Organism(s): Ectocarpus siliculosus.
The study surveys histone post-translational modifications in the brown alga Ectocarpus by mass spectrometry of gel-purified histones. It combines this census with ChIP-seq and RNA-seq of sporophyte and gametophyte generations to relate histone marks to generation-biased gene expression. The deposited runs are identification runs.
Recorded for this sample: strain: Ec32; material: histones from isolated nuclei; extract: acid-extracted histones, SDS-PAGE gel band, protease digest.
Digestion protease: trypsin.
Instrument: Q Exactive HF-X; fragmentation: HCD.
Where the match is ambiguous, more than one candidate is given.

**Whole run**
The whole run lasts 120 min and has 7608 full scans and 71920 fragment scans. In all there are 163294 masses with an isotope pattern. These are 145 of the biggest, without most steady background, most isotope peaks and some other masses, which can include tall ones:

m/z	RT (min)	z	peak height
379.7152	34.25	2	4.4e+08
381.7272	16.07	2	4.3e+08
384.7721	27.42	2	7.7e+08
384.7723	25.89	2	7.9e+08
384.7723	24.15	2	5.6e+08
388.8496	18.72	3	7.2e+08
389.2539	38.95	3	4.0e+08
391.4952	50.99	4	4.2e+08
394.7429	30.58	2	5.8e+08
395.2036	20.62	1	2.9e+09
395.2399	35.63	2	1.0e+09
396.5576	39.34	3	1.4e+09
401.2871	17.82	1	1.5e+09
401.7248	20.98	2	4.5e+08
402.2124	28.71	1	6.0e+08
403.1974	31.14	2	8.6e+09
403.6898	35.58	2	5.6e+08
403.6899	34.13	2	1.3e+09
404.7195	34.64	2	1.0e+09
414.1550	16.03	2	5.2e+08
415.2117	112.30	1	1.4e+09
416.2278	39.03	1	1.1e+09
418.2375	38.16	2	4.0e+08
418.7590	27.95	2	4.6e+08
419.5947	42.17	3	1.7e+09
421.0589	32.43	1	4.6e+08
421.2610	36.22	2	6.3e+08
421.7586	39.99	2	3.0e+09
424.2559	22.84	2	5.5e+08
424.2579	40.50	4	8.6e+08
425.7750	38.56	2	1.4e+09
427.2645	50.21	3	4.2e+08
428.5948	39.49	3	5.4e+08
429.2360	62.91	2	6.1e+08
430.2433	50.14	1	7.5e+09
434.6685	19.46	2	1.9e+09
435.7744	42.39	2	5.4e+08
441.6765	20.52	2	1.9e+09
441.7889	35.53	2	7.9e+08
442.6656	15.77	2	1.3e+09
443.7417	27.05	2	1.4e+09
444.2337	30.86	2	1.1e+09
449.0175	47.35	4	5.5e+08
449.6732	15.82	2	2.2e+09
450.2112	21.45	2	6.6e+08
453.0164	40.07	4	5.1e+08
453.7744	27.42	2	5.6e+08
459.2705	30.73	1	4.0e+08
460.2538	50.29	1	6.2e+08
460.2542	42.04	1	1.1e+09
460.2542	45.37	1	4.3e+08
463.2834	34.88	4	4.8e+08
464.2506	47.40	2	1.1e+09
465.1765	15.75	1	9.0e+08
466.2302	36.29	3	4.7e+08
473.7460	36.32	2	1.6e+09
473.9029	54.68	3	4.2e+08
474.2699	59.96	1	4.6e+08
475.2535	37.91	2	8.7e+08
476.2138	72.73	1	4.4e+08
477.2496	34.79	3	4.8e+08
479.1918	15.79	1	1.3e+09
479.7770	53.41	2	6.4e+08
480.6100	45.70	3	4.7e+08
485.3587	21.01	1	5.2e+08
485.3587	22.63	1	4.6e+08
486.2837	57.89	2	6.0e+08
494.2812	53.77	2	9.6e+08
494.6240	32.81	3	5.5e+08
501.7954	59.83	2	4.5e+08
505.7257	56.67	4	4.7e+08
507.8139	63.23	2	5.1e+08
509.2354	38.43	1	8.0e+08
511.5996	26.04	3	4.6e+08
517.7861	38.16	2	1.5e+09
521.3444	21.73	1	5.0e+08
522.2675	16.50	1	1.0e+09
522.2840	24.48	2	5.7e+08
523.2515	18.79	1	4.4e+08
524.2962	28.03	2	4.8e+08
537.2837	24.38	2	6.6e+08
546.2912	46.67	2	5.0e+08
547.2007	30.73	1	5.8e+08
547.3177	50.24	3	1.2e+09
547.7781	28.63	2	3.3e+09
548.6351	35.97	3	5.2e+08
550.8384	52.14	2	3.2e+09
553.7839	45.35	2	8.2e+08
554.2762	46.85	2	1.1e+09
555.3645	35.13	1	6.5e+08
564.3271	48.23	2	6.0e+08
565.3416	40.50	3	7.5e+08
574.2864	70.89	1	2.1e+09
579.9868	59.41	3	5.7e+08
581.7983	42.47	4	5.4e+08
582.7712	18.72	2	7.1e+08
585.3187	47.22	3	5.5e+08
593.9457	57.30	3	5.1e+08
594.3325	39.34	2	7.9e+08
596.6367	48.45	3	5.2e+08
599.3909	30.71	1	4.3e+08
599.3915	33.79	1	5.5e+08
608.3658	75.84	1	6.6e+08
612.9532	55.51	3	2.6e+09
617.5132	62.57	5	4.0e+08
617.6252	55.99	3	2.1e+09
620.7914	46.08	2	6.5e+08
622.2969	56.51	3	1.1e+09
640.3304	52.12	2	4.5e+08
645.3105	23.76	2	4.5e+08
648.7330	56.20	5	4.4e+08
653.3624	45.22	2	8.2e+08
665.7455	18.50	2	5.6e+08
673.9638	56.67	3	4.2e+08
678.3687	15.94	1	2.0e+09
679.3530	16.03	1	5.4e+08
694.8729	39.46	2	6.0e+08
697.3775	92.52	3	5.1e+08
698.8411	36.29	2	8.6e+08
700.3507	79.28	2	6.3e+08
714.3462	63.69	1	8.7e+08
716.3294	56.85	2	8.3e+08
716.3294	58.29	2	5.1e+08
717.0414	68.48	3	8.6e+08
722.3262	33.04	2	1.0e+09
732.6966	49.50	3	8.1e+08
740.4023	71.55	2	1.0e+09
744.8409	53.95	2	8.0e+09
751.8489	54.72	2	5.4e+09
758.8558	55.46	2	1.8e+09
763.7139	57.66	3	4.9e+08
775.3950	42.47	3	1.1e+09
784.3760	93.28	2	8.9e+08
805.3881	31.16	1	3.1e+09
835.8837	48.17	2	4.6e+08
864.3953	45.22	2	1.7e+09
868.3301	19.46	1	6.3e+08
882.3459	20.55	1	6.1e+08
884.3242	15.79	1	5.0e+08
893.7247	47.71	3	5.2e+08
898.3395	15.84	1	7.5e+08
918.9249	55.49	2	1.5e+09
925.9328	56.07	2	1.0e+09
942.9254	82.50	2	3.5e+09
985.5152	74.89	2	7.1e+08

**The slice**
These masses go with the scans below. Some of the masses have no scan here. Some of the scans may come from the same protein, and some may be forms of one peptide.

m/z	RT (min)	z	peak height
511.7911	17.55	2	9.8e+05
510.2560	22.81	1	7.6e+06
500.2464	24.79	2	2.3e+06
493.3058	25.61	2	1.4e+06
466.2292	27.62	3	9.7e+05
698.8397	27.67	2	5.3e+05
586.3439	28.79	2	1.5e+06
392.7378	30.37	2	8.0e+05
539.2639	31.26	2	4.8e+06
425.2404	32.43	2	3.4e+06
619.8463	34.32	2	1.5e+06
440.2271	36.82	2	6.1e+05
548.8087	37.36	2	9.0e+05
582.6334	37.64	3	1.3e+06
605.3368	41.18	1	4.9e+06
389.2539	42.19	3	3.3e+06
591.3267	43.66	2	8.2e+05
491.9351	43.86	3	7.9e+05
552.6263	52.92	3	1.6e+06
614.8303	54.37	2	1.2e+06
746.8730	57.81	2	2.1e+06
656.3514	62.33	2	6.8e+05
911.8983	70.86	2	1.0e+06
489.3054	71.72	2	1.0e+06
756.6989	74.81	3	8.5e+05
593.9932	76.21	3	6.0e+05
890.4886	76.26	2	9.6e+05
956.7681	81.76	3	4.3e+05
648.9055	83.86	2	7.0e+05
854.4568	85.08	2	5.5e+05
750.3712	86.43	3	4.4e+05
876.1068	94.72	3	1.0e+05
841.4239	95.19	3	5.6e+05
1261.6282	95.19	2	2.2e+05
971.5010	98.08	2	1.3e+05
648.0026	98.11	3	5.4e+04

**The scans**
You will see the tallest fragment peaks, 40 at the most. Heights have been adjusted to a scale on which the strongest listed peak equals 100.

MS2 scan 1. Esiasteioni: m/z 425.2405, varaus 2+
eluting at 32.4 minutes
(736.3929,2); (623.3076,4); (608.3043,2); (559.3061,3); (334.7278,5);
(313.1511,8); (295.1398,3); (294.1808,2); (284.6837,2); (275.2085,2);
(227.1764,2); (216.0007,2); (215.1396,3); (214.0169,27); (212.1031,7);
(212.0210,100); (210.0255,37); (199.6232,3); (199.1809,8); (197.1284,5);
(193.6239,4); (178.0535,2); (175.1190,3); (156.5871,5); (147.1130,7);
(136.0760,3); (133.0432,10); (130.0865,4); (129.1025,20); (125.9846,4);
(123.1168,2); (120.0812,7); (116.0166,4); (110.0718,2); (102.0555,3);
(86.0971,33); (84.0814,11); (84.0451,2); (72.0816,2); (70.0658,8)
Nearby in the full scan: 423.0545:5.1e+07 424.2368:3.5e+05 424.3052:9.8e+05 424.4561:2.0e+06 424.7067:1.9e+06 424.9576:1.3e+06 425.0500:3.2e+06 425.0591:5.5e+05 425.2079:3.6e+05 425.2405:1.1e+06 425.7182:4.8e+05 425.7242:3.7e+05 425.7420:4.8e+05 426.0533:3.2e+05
Marked peaks: immonium E-H2O at 84.0451 | immonium K-NH3 at 84.0814 | immonium L/I at 86.0971 | immonium E at 102.0555 | y1-H2O at 129.1025 | y1-NH3 at 130.0865 | y1 at 147.1130 | a2 at 199.1809 | b2 at 227.1764 | y5-CH4SO at 559.3061 | y5 at 623.3076 | y6 at 736.3929
Best match: ILEM(+15.99)SIK, probability 0.60; alternatively anything else, probability 0.40

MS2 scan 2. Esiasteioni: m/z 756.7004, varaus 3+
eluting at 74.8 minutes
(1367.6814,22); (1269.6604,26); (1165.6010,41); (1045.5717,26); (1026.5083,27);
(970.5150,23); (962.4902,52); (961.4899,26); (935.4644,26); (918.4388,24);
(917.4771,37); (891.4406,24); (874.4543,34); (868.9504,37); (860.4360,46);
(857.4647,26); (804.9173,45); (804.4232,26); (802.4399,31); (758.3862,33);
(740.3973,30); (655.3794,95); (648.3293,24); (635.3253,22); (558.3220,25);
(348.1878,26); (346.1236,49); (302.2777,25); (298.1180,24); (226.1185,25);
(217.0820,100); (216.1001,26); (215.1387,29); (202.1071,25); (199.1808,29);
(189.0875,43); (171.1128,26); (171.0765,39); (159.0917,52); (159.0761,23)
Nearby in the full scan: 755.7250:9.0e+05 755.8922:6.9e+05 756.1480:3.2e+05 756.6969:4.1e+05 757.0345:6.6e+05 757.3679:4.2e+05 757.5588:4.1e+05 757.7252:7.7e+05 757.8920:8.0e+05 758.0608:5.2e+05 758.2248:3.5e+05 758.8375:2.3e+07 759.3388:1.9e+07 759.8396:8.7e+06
Marked peaks: int AS at 159.0761 | immonium W at 159.0917 | a2 at 189.0875 | b2 at 217.0820 | b3 at 346.1236 | y3 at 348.1878 | y5 at 558.3220 | y11++ at 648.3293 | y6 at 655.3794 | y13++ at 740.3973 | y7 at 802.4399 | y14++ at 804.9173 | y15-NH3++ at 860.4360 | y15++ at 868.9504 | y8 at 917.4771 | y17++ at 1026.5083 | y9 at 1045.5717
Best match: TDEWQEIASYKDFPPLNSK, probability 0.99

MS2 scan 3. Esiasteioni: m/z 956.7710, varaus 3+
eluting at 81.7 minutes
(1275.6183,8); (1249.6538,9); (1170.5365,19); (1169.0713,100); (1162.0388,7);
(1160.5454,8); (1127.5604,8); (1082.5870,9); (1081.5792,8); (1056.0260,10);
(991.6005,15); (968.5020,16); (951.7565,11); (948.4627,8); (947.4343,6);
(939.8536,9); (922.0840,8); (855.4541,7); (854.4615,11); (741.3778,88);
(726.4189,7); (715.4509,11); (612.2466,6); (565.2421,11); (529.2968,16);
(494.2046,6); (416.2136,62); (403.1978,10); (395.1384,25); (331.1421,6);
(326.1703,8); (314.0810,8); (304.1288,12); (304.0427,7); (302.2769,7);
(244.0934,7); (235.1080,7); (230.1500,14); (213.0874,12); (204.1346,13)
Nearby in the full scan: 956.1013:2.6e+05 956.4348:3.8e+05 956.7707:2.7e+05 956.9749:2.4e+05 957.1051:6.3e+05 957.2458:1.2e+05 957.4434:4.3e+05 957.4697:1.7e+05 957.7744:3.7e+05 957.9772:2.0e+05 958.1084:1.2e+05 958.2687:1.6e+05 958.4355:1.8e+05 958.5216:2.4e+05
Marked peaks: y2 at 204.1346 | int PD at 213.0874 | b2 at 235.1080 | int QD at 244.0934 | int IPD at 326.1703 | int C(+57.02)VA at 331.1421 | b3 at 395.1384 | y4 at 416.2136 | b4 at 494.2046 | y5 at 529.2968 | b5 at 565.2421 | y7 at 741.3778 | y8 at 854.4615 | y9 at 968.5020 | y10 at 1081.5792 | y10 isotope at 1082.5870 | y12-NH3 at 1249.6538
Best match: AYC(+57.02)VASFDDGAEQDAGQLNIPDLPDGK with an M+2 precursor, probability 0.90

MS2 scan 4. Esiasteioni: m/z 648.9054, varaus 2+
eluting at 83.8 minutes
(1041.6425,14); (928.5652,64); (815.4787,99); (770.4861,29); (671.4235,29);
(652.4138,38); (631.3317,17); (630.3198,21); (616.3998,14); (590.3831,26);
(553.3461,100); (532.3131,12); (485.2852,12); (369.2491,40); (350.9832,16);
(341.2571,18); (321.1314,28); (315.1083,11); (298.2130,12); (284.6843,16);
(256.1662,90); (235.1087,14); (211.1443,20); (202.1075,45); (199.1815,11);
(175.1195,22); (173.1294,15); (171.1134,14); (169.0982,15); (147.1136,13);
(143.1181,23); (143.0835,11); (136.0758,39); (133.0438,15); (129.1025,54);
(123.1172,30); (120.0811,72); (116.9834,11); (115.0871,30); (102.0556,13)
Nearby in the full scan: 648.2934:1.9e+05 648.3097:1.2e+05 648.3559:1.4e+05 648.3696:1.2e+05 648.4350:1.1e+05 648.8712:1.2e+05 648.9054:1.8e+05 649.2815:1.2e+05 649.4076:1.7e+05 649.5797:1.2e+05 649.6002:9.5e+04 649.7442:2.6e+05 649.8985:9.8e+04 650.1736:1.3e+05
Marked peaks: a2 at 115.0871 | immonium Y at 136.0758 | b2 at 143.0835 | int PA at 169.0982 | y1 at 175.1195 | b3 at 256.1662 | int ALL at 298.2130 | a4 at 341.2571 | b4 at 369.2491 | y5 at 553.3461 | y6 at 652.4138 | y7 at 815.4787 | y8 at 928.5652 | y9 at 1041.6425
Best match: AALLLYVPPALR, probability 0.99

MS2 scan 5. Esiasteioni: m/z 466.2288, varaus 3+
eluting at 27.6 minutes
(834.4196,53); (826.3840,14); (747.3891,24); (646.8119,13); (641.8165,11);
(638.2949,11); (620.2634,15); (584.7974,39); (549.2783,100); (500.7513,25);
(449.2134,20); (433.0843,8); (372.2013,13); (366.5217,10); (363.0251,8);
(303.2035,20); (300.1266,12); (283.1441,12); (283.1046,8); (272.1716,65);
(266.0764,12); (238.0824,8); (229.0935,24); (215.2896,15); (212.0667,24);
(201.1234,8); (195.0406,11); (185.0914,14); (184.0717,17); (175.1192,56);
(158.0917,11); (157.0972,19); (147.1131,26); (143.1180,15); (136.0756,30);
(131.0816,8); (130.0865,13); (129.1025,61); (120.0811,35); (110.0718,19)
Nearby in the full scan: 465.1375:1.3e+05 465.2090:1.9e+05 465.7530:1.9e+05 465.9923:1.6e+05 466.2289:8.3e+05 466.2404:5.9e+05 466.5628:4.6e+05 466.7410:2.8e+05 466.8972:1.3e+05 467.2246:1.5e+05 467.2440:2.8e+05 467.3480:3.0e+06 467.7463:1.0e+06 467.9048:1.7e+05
Marked peaks: y1-NH3 at 158.0917 | y1 at 175.1192 | b2-NH3 at 212.0667 | b2 at 229.0935 | y2 at 272.1716 | b3-NH3 at 283.1046 | b3 at 300.1266 | y8+++ at 366.5217 | y5++ at 372.2013 | y7++ at 500.7513 | y8++ at 549.2783 | y9++ at 584.7974 | y10++ at 641.8165 | int PQEWRE at 826.3840
Best match: NNAPQEWREPR, probability 0.99

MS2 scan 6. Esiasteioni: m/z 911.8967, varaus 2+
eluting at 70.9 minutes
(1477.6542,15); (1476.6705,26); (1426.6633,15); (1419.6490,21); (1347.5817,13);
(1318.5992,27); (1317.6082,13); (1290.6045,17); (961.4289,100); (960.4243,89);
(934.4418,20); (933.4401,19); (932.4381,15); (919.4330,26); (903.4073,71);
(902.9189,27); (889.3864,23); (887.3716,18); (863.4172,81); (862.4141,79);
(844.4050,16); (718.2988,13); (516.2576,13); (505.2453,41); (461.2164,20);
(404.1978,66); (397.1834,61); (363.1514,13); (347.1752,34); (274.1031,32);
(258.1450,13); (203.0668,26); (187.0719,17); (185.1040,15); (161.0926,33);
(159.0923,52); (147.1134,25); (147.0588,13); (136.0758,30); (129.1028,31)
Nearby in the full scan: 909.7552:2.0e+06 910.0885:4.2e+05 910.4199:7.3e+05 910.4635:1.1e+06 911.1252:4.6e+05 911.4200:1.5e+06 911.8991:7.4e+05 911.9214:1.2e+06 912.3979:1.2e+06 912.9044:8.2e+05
Marked peaks: immonium W at 159.0923 | y2 at 161.0926 | y4 at 363.1514 | b7 at 718.2988 | y9-H2O at 844.4050 | y9 at 862.4141 | y9 isotope at 863.4172
Best match: GAWC(+71.04)AGTGGEEISGISDAA, probability 0.35; alternatively anything else, probability 0.65

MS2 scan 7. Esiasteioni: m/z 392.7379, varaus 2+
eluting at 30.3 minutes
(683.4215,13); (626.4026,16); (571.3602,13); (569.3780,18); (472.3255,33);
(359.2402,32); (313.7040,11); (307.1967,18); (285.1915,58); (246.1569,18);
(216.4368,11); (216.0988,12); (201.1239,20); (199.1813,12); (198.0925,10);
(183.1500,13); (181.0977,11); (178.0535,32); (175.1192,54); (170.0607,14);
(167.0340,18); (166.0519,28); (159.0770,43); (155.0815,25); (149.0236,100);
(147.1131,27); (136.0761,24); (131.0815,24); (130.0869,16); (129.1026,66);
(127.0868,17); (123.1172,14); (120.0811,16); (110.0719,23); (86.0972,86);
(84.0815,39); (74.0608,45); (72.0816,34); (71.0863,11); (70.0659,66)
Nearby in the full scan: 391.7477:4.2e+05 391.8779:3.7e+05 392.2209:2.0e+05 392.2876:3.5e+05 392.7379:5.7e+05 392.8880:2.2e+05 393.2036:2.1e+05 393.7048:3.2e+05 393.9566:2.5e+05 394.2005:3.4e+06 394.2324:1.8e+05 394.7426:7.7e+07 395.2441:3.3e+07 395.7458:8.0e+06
Marked peaks: immonium P at 70.0659 | a1 at 74.0608 | immonium L/I at 86.0972 | int GP-CO at 127.0868 | a2 at 131.0815 | int GP at 155.0815 | b2 at 159.0770 | y1 at 175.1192 | b3 at 216.0988 | y2 at 246.1569 | y5++ at 285.1915 | y6++ at 313.7040 | y3 at 359.2402 | y4 at 472.3255 | y5 at 569.3780 | y6 at 626.4026 | y7 at 683.4215
Best match: TGGPLIAR, probability 0.99

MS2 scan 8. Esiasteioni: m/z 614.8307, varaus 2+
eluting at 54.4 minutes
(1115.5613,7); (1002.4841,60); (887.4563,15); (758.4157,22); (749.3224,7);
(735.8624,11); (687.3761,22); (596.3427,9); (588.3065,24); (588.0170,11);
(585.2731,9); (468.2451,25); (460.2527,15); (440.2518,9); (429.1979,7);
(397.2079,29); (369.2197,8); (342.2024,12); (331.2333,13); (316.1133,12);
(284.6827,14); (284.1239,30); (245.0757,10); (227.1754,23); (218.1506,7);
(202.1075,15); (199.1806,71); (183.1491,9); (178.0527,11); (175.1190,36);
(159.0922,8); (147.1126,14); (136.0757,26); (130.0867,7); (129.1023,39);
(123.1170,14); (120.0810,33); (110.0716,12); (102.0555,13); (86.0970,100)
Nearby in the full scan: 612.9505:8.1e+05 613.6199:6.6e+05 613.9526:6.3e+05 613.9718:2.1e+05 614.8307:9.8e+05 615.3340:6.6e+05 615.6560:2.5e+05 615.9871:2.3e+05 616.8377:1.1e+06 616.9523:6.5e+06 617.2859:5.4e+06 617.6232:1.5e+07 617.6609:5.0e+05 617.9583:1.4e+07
Marked peaks: immonium L/I at 86.0970 | immonium E at 102.0555 | y1 at 175.1190 | a2 at 199.1806 | b2 at 227.1754 | int DE at 245.0757 | int DEA at 316.1133 | b3 at 342.2024 | int LDEA at 429.1979 | y4 at 460.2527 | y5 at 588.3065 | y6 at 687.3761 | y7 at 758.4157 | y8 at 887.4563 | y9 at 1002.4841 | y10 at 1115.5613
Best match: LLDEAVQAVDR, probability 0.99

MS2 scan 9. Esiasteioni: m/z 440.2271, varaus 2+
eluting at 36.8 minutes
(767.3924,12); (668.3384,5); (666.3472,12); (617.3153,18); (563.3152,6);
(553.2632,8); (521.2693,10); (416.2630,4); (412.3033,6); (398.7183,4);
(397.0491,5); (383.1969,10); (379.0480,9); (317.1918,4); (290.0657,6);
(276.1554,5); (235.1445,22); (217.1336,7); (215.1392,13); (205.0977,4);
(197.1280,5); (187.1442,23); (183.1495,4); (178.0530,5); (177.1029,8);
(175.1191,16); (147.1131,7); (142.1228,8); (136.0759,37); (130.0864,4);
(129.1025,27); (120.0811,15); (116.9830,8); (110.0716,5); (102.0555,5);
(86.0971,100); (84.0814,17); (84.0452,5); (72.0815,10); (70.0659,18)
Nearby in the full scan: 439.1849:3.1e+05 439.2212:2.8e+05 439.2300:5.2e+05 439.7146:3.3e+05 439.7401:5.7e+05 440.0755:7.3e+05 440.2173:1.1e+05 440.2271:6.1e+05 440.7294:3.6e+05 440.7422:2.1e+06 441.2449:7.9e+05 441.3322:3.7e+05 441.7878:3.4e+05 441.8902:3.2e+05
Marked peaks: immonium V at 72.0815 | immonium Y at 136.0759 | y1 at 175.1191 | a2 at 235.1445 | y3 at 317.1918 | y5 at 617.3153
Best match: YVNWAAR, probability 0.95

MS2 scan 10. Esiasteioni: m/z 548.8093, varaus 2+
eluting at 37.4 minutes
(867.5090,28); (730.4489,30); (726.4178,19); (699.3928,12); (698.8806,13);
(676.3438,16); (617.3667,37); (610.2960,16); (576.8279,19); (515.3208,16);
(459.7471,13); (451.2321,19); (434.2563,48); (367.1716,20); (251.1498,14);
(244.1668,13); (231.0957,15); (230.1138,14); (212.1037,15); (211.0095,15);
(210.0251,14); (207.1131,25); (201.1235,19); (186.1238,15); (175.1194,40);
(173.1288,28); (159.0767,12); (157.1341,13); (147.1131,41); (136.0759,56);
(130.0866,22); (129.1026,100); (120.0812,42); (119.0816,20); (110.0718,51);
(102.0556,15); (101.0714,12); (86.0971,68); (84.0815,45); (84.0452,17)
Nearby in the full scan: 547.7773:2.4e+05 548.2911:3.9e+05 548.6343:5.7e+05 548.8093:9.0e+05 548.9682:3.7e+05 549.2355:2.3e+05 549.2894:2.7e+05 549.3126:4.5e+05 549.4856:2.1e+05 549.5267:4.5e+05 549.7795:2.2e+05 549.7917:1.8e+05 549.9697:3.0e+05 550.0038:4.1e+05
Marked peaks: immonium E-H2O at 84.0452 | immonium L/I at 86.0971 | immonium Q at 101.0714 | immonium E at 102.0556 | immonium H at 110.0718 | y1 at 175.1194 | b2-H2O at 212.1037 | b2 at 230.1138 | b3 at 367.1716 | y7++ at 434.2563 | y5 at 617.3667 | y6 at 730.4489 | y7 at 867.5090
Best match: TQHLSELLR, probability 0.99

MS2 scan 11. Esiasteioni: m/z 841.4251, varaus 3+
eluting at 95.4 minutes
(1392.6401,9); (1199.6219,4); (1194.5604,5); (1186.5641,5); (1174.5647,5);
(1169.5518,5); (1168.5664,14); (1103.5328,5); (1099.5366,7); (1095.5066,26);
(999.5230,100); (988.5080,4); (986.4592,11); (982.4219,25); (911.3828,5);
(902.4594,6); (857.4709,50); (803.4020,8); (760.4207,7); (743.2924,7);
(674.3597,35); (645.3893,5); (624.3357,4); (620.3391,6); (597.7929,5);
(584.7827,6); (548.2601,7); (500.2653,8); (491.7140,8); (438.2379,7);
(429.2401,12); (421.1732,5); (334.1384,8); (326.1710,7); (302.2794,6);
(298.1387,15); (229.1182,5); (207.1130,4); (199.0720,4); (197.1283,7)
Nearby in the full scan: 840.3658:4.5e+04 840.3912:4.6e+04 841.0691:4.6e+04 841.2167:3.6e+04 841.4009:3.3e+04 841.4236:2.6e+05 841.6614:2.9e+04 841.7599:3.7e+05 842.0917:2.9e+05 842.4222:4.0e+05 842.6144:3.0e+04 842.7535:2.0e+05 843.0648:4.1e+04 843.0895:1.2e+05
Marked peaks: int PV at 197.1283 | int VE at 229.1182 | int PVE at 326.1710 | y9++ at 500.2653 | y6 at 674.3597 | b7 at 743.2924 | y7 at 803.4020 | y8 at 902.4594 | b9 at 911.3828 | b10 at 982.4219 | y9 at 999.5230 | b11 at 1095.5066 | b12 at 1194.5604 | y11 at 1199.6219 | b14-H2O at 1392.6401
Best match: WGPTEGDPAAIVESIPVEPPTGFR, probability 0.90

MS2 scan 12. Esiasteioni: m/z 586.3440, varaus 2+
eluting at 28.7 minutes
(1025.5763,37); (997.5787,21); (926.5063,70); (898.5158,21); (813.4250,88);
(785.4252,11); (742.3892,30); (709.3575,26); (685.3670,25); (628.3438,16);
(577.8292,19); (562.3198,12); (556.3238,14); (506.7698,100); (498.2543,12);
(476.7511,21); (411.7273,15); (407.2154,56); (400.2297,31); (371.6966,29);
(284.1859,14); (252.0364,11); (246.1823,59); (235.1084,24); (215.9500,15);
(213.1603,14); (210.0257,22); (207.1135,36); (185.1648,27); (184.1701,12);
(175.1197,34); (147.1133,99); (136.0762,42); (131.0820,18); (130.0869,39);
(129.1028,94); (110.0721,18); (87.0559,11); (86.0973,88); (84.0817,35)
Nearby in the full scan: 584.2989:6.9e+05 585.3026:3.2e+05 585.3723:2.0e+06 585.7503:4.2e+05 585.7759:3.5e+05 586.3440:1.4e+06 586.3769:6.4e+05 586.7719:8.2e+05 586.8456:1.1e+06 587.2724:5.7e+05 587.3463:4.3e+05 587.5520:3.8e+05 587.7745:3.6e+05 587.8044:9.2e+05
Marked peaks: immonium K-NH3 at 84.0817 | immonium L/I at 86.0973 | immonium N at 87.0559 | y1-H2O at 129.1028 | y1-NH3 at 130.0869 | y1 at 147.1133 | int LV-CO at 185.1648 | int LV at 213.1603 | y2 at 246.1823 | b7++ at 371.6966 | b8++ at 407.2154 | precursor-NH3++ at 577.8292 | b6 at 628.3438 | b7 at 742.3892 | a8 at 785.4252 | b8 at 813.4250 | a9 at 898.5158 | b9 at 926.5063 | y10-H2O at 997.5787 | b10 at 1025.5763
Best match: RITGAENALVK, probability 0.99

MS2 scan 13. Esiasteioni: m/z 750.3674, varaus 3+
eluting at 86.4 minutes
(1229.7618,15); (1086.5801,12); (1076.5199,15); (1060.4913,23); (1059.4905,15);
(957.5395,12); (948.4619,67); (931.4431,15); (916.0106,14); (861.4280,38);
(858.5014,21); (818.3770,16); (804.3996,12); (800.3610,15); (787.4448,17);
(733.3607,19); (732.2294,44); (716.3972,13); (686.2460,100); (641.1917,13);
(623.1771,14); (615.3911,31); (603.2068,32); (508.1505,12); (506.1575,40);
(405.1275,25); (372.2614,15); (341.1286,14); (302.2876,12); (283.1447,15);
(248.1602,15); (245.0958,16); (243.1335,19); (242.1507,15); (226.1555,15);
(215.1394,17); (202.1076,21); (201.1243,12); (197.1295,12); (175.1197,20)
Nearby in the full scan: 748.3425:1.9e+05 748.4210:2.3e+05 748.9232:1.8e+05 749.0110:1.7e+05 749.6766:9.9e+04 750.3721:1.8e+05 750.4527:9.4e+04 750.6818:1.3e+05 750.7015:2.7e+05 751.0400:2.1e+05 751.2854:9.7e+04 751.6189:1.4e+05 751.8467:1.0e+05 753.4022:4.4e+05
Marked peaks: y2 at 248.1602 | y6 at 733.3607 | b7-H2O at 800.3610 | y7 at 804.3996 | b7 at 818.3770 | y8 at 861.4280 | b8 at 931.4431 | y9 at 948.4619 | y10-NH3 at 1059.4905 | b9 at 1060.4913 | y10 at 1076.5199
Best match: SDLC(+57.02)QTLIELQSGADELQTK, probability 0.90

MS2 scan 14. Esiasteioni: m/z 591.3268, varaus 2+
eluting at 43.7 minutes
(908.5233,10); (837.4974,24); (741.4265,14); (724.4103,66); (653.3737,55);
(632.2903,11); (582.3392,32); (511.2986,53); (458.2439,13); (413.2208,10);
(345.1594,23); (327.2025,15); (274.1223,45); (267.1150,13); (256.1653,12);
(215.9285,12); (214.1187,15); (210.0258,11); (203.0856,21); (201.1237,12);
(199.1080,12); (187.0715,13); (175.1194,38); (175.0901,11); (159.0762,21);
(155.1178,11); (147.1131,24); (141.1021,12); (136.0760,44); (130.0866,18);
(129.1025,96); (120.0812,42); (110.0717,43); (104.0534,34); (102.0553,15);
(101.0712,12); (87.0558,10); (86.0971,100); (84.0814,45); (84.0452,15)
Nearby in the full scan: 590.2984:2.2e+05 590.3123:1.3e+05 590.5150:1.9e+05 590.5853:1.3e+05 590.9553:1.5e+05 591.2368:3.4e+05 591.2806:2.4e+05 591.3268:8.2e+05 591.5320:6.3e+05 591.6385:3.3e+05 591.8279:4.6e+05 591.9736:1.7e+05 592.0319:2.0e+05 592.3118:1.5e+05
Marked peaks: immonium L/I at 86.0971 | immonium M at 104.0534 | a2 at 175.0901 | y1 at 175.1194 | b2 at 203.0856 | int AAA at 214.1187 | int AAL at 256.1653 | b3 at 274.1223 | int AAAL at 327.2025 | b4 at 345.1594 | b5 at 458.2439 | y5 at 511.2986 | y6 at 582.3392 | y7 at 653.3737 | y8 at 724.4103 | y9 at 837.4974
Best match: MAAALAAAPPAAR, probability 0.99

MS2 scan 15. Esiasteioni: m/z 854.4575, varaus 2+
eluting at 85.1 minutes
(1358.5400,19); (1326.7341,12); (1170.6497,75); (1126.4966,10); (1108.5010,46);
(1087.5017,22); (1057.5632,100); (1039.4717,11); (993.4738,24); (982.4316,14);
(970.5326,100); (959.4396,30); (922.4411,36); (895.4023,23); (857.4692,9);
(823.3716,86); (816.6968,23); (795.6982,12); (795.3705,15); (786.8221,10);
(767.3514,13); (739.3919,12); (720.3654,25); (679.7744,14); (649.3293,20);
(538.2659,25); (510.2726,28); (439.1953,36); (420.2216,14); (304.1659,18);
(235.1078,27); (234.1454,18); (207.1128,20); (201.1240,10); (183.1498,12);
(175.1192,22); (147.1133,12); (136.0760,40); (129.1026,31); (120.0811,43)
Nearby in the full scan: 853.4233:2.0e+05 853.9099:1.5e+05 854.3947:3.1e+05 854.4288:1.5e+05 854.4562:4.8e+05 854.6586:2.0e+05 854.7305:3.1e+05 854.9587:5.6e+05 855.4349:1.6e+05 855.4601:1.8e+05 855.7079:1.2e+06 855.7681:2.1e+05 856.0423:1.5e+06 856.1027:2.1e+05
Marked peaks: immonium F at 120.0811 | immonium Y at 136.0760 | y1 at 175.1192 | int IS at 201.1240 | a2 at 207.1128 | b2 at 235.1078 | int FGV at 304.1659 | b4 at 439.1953 | a5 at 510.2726 | b5 at 538.2659 | b7-H2O at 720.3654 | y10 at 970.5326 | y11 at 1057.5632 | y12 at 1170.6497 | y14 at 1326.7341
Best match: AYFGVISPEGAASILGR, probability 0.90

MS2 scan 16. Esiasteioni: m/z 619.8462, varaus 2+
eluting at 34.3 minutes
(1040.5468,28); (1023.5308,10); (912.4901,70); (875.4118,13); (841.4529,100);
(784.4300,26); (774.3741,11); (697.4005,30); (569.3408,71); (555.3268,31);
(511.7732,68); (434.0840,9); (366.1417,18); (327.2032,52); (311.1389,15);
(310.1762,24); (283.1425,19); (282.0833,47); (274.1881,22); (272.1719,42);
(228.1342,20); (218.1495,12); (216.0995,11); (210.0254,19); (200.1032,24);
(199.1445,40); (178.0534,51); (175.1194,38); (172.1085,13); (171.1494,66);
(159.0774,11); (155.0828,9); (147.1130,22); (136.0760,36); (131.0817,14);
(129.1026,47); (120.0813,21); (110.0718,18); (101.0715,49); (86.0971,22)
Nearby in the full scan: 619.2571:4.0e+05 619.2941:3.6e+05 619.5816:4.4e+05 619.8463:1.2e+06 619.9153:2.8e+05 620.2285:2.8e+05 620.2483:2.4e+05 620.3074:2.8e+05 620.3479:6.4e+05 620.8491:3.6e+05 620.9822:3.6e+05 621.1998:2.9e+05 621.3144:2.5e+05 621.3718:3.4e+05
Marked peaks: immonium Q at 101.0715 | a2 at 171.1494 | int QA-CO at 172.1085 | y1 at 175.1194 | b2 at 199.1445 | int QA at 200.1032 | int AGS at 216.0995 | int VQ at 228.1342 | y2 at 272.1719 | b3-NH3 at 310.1762 | b3 at 327.2032 | y11-H2O++ at 511.7732 | y5 at 569.3408 | y7 at 697.4005 | y8 at 784.4300 | y9 at 841.4529 | y10 at 912.4901 | y11-NH3 at 1023.5308 | y11 at 1040.5468
Best match: VVQAGSGAPTVPR, probability 0.99

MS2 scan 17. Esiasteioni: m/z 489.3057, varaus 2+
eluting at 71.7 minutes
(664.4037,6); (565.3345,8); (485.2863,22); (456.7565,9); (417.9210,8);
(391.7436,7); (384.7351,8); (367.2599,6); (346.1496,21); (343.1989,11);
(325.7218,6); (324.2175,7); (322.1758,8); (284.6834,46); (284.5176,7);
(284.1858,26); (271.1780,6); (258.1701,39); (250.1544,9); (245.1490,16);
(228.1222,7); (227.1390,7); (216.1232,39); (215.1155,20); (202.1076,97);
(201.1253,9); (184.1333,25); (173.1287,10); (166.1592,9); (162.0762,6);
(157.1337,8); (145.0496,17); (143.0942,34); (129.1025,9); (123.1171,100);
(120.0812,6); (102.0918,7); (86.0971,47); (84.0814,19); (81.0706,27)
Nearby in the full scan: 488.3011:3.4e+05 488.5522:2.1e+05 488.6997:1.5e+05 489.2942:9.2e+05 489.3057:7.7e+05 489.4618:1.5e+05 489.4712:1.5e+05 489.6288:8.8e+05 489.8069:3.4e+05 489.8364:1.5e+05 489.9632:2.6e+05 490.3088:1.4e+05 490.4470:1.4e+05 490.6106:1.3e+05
Marked peaks: immonium K-NH3 at 84.0814 | immonium L/I at 86.0971 | immonium F at 120.0812 | y1-H2O at 129.1025 | a2 at 173.1287 | b2 at 201.1253 | y5 at 565.3345 | y6 at 664.4037
Best match: LSLVTGFLK, probability 0.90

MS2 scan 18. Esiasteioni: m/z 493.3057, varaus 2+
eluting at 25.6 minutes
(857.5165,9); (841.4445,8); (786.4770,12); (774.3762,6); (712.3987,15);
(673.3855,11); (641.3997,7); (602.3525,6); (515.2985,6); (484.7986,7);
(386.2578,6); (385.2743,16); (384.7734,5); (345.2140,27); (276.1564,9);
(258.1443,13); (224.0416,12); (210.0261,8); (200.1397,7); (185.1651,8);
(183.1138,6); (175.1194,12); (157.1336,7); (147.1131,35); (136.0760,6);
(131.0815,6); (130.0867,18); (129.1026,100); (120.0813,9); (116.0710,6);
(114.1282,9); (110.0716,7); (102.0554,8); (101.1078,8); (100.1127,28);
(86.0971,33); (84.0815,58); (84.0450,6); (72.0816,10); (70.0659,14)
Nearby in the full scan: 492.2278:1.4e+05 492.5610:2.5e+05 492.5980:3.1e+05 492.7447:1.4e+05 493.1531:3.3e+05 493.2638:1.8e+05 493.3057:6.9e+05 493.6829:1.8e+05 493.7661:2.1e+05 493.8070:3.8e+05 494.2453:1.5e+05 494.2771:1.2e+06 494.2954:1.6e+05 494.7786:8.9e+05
Marked peaks: immonium P at 70.0659 | immonium K-NH3 at 84.0815 | immonium L/I at 86.0971 | a1 at 101.1078 | y1-H2O at 129.1026 | y1-NH3 at 130.0867 | y1 at 147.1131 | b2-NH3 at 183.1138 | b2 at 200.1397 | int SGL at 258.1443 | y3 at 345.2140 | precursor-NH3++ at 484.7986 | y6 at 602.3525 | b7 at 641.3997 | y7 at 673.3855 | y8 at 786.4770 | y9 at 857.5165
Best match: KAIASGLPTK, probability 0.99

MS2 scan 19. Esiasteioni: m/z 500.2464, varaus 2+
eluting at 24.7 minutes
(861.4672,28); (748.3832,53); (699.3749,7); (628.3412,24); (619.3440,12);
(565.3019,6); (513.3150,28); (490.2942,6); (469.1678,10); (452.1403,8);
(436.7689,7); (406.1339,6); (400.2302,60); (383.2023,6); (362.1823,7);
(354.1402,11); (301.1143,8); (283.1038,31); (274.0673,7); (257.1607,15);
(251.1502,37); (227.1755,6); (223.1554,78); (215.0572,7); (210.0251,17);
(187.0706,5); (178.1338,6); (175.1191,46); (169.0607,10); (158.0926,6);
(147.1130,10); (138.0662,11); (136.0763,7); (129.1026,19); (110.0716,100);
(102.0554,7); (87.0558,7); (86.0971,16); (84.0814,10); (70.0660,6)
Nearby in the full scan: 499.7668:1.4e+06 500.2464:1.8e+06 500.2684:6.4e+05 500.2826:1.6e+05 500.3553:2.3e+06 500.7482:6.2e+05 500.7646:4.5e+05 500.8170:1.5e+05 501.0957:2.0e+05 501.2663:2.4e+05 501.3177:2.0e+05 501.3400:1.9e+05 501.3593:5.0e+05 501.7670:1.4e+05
Marked peaks: immonium P at 70.0660 | immonium L/I at 86.0971 | immonium N at 87.0558 | a1 at 102.0554 | y1-NH3 at 158.0926 | b2-H2O at 169.0607 | y1 at 175.1191 | b2 at 187.0706 | y4++ at 257.1607 | b3-H2O at 283.1038 | b3 at 301.1143 | b4-H2O at 354.1402 | y3-NH3 at 383.2023 | y3 at 400.2302 | b5-H2O at 469.1678 | y4 at 513.3150 | y5 at 628.3412 | y6 at 699.3749
Best match: EGNADLPQR, probability 0.99

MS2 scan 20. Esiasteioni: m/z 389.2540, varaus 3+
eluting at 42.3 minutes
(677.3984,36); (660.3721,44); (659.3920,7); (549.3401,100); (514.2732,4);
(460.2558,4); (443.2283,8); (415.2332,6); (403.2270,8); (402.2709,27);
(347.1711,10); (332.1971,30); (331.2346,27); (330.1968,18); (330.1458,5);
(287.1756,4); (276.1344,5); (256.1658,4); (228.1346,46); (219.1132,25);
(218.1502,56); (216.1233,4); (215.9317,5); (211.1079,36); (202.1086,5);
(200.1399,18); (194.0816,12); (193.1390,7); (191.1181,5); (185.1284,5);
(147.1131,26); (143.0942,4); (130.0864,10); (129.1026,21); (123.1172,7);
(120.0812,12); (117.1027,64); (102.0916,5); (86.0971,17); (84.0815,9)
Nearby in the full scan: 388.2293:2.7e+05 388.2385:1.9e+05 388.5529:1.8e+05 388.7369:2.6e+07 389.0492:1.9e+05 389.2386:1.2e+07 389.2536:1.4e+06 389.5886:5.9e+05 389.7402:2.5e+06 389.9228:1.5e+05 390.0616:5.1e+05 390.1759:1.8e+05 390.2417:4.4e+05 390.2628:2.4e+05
Marked peaks: none
Best match: unassigned

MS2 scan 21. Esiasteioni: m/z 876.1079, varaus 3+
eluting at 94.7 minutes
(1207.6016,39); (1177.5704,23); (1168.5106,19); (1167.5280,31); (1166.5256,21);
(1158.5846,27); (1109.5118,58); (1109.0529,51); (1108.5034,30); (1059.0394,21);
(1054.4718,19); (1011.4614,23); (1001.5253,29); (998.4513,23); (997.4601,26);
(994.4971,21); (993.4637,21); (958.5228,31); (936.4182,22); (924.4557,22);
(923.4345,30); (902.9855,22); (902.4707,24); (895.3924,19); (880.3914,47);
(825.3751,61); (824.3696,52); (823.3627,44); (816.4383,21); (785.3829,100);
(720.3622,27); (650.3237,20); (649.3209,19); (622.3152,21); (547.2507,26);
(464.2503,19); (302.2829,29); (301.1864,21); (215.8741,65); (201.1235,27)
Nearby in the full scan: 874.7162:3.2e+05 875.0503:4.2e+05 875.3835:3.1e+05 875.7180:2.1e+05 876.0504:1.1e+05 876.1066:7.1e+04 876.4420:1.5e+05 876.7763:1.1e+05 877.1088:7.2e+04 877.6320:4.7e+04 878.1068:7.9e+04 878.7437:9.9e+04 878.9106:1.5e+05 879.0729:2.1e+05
Marked peaks: none
Best match: not identified

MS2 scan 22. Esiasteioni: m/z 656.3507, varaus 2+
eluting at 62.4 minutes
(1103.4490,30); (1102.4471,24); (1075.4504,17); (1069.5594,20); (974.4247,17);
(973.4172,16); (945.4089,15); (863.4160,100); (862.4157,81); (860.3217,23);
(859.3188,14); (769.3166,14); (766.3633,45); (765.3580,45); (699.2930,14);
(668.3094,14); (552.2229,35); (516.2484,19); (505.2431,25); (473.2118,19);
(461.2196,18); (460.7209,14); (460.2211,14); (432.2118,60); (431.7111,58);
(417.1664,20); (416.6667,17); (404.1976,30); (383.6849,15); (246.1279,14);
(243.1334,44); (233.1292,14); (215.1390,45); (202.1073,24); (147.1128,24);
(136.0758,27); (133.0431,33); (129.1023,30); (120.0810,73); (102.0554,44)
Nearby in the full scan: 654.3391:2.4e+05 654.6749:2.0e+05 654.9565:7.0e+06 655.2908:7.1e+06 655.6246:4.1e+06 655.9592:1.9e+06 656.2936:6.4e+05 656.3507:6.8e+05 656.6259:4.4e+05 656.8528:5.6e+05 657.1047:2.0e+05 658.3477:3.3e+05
Marked peaks: immonium E at 102.0554 | immonium F at 120.0810 | y1-H2O at 129.1023 | immonium Y at 136.0758 | y1 at 147.1128 | a2 at 215.1390 | b2 at 243.1334 | y11 at 1069.5594
Best match: LEAGGAFSYGLVK, probability 0.60; alternatively anything else, probability 0.40

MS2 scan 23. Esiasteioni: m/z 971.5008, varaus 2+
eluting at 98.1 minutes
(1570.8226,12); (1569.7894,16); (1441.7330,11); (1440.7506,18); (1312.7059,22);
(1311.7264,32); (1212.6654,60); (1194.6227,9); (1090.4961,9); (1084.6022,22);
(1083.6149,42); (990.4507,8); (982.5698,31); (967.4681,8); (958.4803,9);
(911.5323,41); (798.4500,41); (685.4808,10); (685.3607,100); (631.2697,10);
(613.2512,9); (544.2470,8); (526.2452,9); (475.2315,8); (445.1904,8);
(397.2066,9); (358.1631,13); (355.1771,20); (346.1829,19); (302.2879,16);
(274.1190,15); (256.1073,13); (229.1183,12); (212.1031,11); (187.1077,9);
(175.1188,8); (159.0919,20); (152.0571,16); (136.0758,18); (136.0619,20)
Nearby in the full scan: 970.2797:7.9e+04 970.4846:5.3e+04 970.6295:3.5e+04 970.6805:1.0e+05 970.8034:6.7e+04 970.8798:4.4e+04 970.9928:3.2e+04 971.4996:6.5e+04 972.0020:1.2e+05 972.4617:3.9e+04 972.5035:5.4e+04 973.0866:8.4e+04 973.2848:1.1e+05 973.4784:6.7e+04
Marked peaks: immonium W at 159.0919 | y1 at 175.1188 | int SV at 187.1077 | int VE at 229.1183 | b2-H2O at 256.1073 | b2 at 274.1190 | y4 at 346.1829 | b3-H2O at 355.1771 | int VEE at 358.1631 | int PLEG at 397.2066 | int SVEE at 445.1904 | y5 at 475.2315 | b5-H2O at 613.2512 | b5 at 631.2697 | y7 at 685.3607 | y8 at 798.4500 | y9 at 911.5323 | y10 at 982.5698 | y11 at 1083.6149 | y12 at 1212.6654 | y13 at 1311.7264 | y14 at 1440.7506 | y15 at 1569.7894
Best match: WSVEEVETALLPLEGGGR, probability 0.99

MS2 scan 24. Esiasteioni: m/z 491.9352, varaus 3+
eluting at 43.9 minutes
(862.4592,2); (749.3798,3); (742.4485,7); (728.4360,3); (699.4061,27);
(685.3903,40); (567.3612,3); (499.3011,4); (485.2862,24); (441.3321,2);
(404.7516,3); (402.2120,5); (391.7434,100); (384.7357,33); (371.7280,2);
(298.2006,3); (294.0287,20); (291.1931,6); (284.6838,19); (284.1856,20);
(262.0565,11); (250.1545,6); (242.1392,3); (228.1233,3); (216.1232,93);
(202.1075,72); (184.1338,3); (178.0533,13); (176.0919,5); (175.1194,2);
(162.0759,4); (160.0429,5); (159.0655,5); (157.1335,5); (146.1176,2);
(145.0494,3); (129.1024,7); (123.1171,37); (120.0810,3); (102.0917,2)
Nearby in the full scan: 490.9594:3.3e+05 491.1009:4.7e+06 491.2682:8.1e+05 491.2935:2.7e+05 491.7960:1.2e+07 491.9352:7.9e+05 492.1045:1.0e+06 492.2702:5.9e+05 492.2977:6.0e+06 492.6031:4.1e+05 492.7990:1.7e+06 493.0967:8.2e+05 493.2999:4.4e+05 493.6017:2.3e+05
Marked peaks: a2 at 157.1335 | y1 at 175.1194 | y6 at 749.3798 | y7 at 862.4592
Best match: ALGQEILTDETKR, probability 0.90

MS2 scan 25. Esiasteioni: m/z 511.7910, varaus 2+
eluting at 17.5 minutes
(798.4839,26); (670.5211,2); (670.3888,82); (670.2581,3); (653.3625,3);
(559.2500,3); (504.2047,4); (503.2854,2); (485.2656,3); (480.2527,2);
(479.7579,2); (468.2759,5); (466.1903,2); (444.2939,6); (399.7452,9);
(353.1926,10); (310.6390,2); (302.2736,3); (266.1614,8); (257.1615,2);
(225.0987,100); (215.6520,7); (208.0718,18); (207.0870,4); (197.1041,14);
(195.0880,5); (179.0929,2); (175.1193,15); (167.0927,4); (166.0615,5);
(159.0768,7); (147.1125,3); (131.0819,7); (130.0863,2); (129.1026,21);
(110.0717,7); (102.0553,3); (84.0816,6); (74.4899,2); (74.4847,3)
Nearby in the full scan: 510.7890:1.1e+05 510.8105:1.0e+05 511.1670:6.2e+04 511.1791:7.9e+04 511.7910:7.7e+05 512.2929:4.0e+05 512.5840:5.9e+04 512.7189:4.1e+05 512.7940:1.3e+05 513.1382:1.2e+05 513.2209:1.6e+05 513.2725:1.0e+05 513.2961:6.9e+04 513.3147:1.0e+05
Marked peaks: immonium K-NH3 at 84.0816 | immonium E at 102.0553 | immonium H at 110.0717 | y1 at 175.1193 | a2 at 197.1041 | b2-H2O at 207.0870 | b2 at 225.0987 | y2-NH3 at 257.1615 | int HK at 266.1614 | b3 at 353.1926 | y7++ at 399.7452 | y4 at 444.2939 | y8++ at 468.2759 | y6-NH3 at 653.3625 | y6 at 670.3888 | y7 at 798.4839
Best match: SHKPEAVVR, probability 0.85; alternatively anything else, probability 0.15

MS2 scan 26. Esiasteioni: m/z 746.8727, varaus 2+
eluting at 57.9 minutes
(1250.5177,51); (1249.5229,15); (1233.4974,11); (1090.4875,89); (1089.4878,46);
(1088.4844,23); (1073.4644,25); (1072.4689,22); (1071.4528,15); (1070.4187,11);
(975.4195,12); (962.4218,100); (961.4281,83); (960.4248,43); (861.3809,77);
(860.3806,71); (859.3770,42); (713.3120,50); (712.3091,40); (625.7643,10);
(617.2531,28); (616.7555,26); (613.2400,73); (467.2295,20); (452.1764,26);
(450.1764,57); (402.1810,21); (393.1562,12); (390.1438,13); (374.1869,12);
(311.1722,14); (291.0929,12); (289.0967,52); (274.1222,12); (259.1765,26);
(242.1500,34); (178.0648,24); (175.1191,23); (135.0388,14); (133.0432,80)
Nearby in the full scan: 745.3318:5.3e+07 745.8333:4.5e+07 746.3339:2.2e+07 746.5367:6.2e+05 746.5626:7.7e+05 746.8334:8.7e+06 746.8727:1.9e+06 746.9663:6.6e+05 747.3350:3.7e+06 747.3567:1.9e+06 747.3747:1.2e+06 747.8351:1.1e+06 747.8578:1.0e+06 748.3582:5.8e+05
Marked peaks: y1 at 175.1191
Best match: TGNEEGNIGFIVSR, probability 0.60; alternatively anything else, probability 0.40

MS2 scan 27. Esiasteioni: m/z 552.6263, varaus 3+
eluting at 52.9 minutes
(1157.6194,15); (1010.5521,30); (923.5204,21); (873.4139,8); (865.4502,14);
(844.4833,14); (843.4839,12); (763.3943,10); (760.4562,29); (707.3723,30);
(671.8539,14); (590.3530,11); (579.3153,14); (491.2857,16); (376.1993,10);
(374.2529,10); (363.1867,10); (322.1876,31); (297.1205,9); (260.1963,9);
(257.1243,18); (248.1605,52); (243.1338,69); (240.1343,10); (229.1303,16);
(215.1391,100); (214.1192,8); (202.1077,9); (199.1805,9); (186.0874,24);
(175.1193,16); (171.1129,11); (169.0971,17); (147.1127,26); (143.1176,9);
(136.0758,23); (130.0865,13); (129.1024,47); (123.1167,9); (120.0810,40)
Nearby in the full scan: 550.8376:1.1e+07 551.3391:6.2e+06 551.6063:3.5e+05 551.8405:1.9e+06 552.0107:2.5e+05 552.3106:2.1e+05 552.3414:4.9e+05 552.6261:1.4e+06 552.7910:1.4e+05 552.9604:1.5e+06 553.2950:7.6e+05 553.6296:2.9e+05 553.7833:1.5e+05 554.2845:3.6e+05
Marked peaks: immonium F at 120.0810 | y1-H2O at 129.1024 | y1-NH3 at 130.0865 | immonium Y at 136.0758 | int GL-CO at 143.1176 | y1 at 147.1127 | int GL at 171.1129 | int AGG at 186.0874 | a2 at 215.1391 | b2 at 243.1338 | y2 at 248.1605 | int AGGA at 257.1243 | y3 at 363.1867 | y4 at 491.2857 | y10++ at 579.3153 | y5 at 590.3530 | y13++ at 671.8539 | y14++ at 707.3723 | y7 at 760.4562 | y8 at 923.5204 | y9 at 1010.5521 | y10 at 1157.6194
Best match: LEAGGAFSYGLVKDTK, probability 0.99

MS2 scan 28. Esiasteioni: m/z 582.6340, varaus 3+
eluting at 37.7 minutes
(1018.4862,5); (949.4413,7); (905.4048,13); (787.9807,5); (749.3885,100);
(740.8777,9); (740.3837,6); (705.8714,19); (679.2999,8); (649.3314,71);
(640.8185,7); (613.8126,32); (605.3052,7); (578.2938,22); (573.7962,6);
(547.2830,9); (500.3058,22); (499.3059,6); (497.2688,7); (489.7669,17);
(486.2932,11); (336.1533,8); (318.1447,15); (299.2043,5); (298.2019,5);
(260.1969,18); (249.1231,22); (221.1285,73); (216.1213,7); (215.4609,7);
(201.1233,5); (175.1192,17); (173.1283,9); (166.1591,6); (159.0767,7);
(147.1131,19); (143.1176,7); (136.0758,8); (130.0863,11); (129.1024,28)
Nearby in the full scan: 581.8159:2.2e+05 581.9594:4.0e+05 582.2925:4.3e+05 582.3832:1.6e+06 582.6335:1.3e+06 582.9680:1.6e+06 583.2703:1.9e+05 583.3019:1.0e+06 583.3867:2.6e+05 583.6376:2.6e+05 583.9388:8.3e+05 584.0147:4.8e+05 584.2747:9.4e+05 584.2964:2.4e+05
Marked peaks: int TG at 159.0767 | int SI-CO at 173.1283 | y1 at 175.1192 | int SI at 201.1233 | a2 at 221.1285 | b2 at 249.1231 | b3-H2O at 318.1447 | b3 at 336.1533 | y11++ at 578.2938 | y12++ at 613.8126 | y13-NH3++ at 640.8185 | y13++ at 649.3314 | y14++ at 705.8714 | y15-H2O++ at 740.3837 | y15-NH3++ at 740.8777 | y15++ at 749.3885
Best match: TFSIAAGAAHVC(+57.02)ATGRR, probability 0.90

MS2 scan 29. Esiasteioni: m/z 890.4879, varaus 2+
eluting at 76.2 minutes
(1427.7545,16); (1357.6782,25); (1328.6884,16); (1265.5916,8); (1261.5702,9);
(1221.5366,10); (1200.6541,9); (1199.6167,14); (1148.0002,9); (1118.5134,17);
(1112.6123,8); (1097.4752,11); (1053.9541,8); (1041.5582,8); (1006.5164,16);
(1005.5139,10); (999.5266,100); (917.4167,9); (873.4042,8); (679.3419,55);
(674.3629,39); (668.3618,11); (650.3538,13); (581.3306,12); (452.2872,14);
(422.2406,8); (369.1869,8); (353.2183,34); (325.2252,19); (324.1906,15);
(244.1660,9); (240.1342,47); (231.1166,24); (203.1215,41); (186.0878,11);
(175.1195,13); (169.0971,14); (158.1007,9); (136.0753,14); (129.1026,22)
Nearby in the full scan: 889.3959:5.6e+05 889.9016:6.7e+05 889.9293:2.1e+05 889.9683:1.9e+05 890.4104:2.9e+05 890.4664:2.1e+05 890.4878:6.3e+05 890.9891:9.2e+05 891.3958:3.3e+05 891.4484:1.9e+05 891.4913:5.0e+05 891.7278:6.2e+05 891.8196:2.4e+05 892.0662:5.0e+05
Against scan 11, this peptide measures about 742.29 Da lighter. Recurring here: scan 11's y6 and y9. Shifted by that mass: scan 11's b10 to 240.1342 (b3 here), b11 to 353.2183 (b4 here).
Marked peaks: b2 at 169.0971 | y1 at 175.1195 | b3 at 240.1342 | a4 at 325.2252 | b4 at 353.2183 | b5 at 452.2872 | b6 at 581.3306 | b7-H2O at 650.3538 | b7 at 668.3618 | y6 at 674.3629 | y9 at 999.5266 | y10 at 1112.6123 | y12 at 1328.6884 | y13 at 1427.7545
Best match: PAAIVESIPVEPPTGFR, probability 0.99

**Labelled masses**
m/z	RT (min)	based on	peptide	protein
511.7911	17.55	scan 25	SHKPEAVVR	HECT domain-containing protein (D8LCZ5)
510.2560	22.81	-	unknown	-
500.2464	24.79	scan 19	EGNADLPQR	HECT domain-containing protein (D8LCZ5)
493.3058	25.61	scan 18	KAIASGLPTK	non-specific serine/threonine protein kinase (D8LQT3)
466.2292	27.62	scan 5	NNAPQEWREPR	HECT domain-containing protein (D8LCZ5)
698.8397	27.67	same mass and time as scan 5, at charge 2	NNAPQEWREPR	HECT domain-containing protein (D8LCZ5)
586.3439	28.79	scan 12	RITGAENALVK	HECT domain-containing protein (D8LCZ5)
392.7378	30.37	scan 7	TGGPLIAR	HECT domain-containing protein (D8LCZ5)
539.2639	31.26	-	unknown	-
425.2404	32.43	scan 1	ILEM(+15.99)SIK (uncertain)	clpC, if the peptide is right
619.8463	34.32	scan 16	VVQAGSGAPTVPR	HECT domain-containing protein (D8LCZ5)
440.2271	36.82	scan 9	YVNWAAR	HECT domain-containing protein (D8LCZ5)
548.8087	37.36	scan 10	TQHLSELLR	HECT domain-containing protein (D8LCZ5)
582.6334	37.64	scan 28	TFSIAAGAAHVC(+57.02)ATGRR	non-specific serine/threonine protein kinase (D8LQT3)
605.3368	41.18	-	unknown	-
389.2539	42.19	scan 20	unknown	-
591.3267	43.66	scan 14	MAAALAAAPPAAR	HECT domain-containing protein (D8LCZ5)
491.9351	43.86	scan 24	ALGQEILTDETKR	HECT domain-containing protein (D8LCZ5)
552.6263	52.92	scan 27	LEAGGAFSYGLVKDTK	non-specific serine/threonine protein kinase (D8LQT3)
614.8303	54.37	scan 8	LLDEAVQAVDR	HECT domain-containing protein (D8LCZ5)
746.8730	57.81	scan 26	TGNEEGNIGFIVSR (uncertain)	Uncharacterized protein (D7FJQ9), if the peptide is right
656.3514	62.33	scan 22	LEAGGAFSYGLVK (uncertain)	non-specific serine/threonine protein kinase (D8LQT3), if the peptide is right
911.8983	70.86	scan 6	GAWC(+71.04)AGTGGEEISGISDAA (only a guess)	non-specific serine/threonine protein kinase (D8LQT3), if the peptide is right
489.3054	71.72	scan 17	LSLVTGFLK	HECT domain-containing protein (D8LCZ5)
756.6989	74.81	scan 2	TDEWQEIASYKDFPPLNSK	Uncharacterized protein (D7FJQ9)
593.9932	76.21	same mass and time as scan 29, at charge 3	PAAIVESIPVEPPTGFR	non-specific serine/threonine protein kinase (D8LQT3)
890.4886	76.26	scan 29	PAAIVESIPVEPPTGFR	non-specific serine/threonine protein kinase (D8LQT3)
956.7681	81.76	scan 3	AYC(+57.02)VASFDDGAEQDAGQLNIPDLPDGK with an M+2 precursor	non-specific serine/threonine protein kinase (D8LQT3)
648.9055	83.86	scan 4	AALLLYVPPALR	HECT domain-containing protein (D8LCZ5)
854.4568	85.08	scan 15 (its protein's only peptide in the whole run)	AYFGVISPEGAASILGR	acetyl-CoA carboxytransferase (D8LM14) (rests on one peptide)
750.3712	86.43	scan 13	SDLC(+57.02)QTLIELQSGADELQTK	Uncharacterized protein (D7FJQ9)
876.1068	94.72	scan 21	unknown	-
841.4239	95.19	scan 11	WGPTEGDPAAIVESIPVEPPTGFR	non-specific serine/threonine protein kinase (D8LQT3)
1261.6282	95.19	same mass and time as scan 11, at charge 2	WGPTEGDPAAIVESIPVEPPTGFR	non-specific serine/threonine protein kinase (D8LQT3)
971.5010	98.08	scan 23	WSVEEVETALLPLEGGGR	HECT domain-containing protein (D8LCZ5)
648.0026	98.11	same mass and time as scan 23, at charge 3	WSVEEVETALLPLEGGGR	HECT domain-containing protein (D8LCZ5)

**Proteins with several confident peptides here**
- Scans 2 and 13: 2 peptides of Uncharacterized protein (Esi_0136_0028, D7FJQ9). These scans cover residues 173-191 and 224-243 of its 268 residues. Scan 26 may belong here too.
- Scans 3, 11, 18, 27, 28 and 29: 6 peptides of non-specific serine/threonine protein kinase (Esi_0060_0082, D8LQT3). These scans cover residues 116-142, 227-242, 247-270, 274-290 and 293-302 of its 321 residues. Scans 6 and 22 may belong here too.
- Scans 4, 5, 7, 8, 9, 10, 12, 14, 16, 17, 19, 23, 24 and 25: 14 peptides of HECT domain-containing protein (Esi_0112_0034, D8LCZ5). These scans cover residues 2068-2085, 2107-2137, 2175-2183, 2195-2203, 2554-2566, 2759-2766, 2788-2800, 2865-2873, 2919-2930, 4894-4913 and 4941-4951 of its 7858 residues.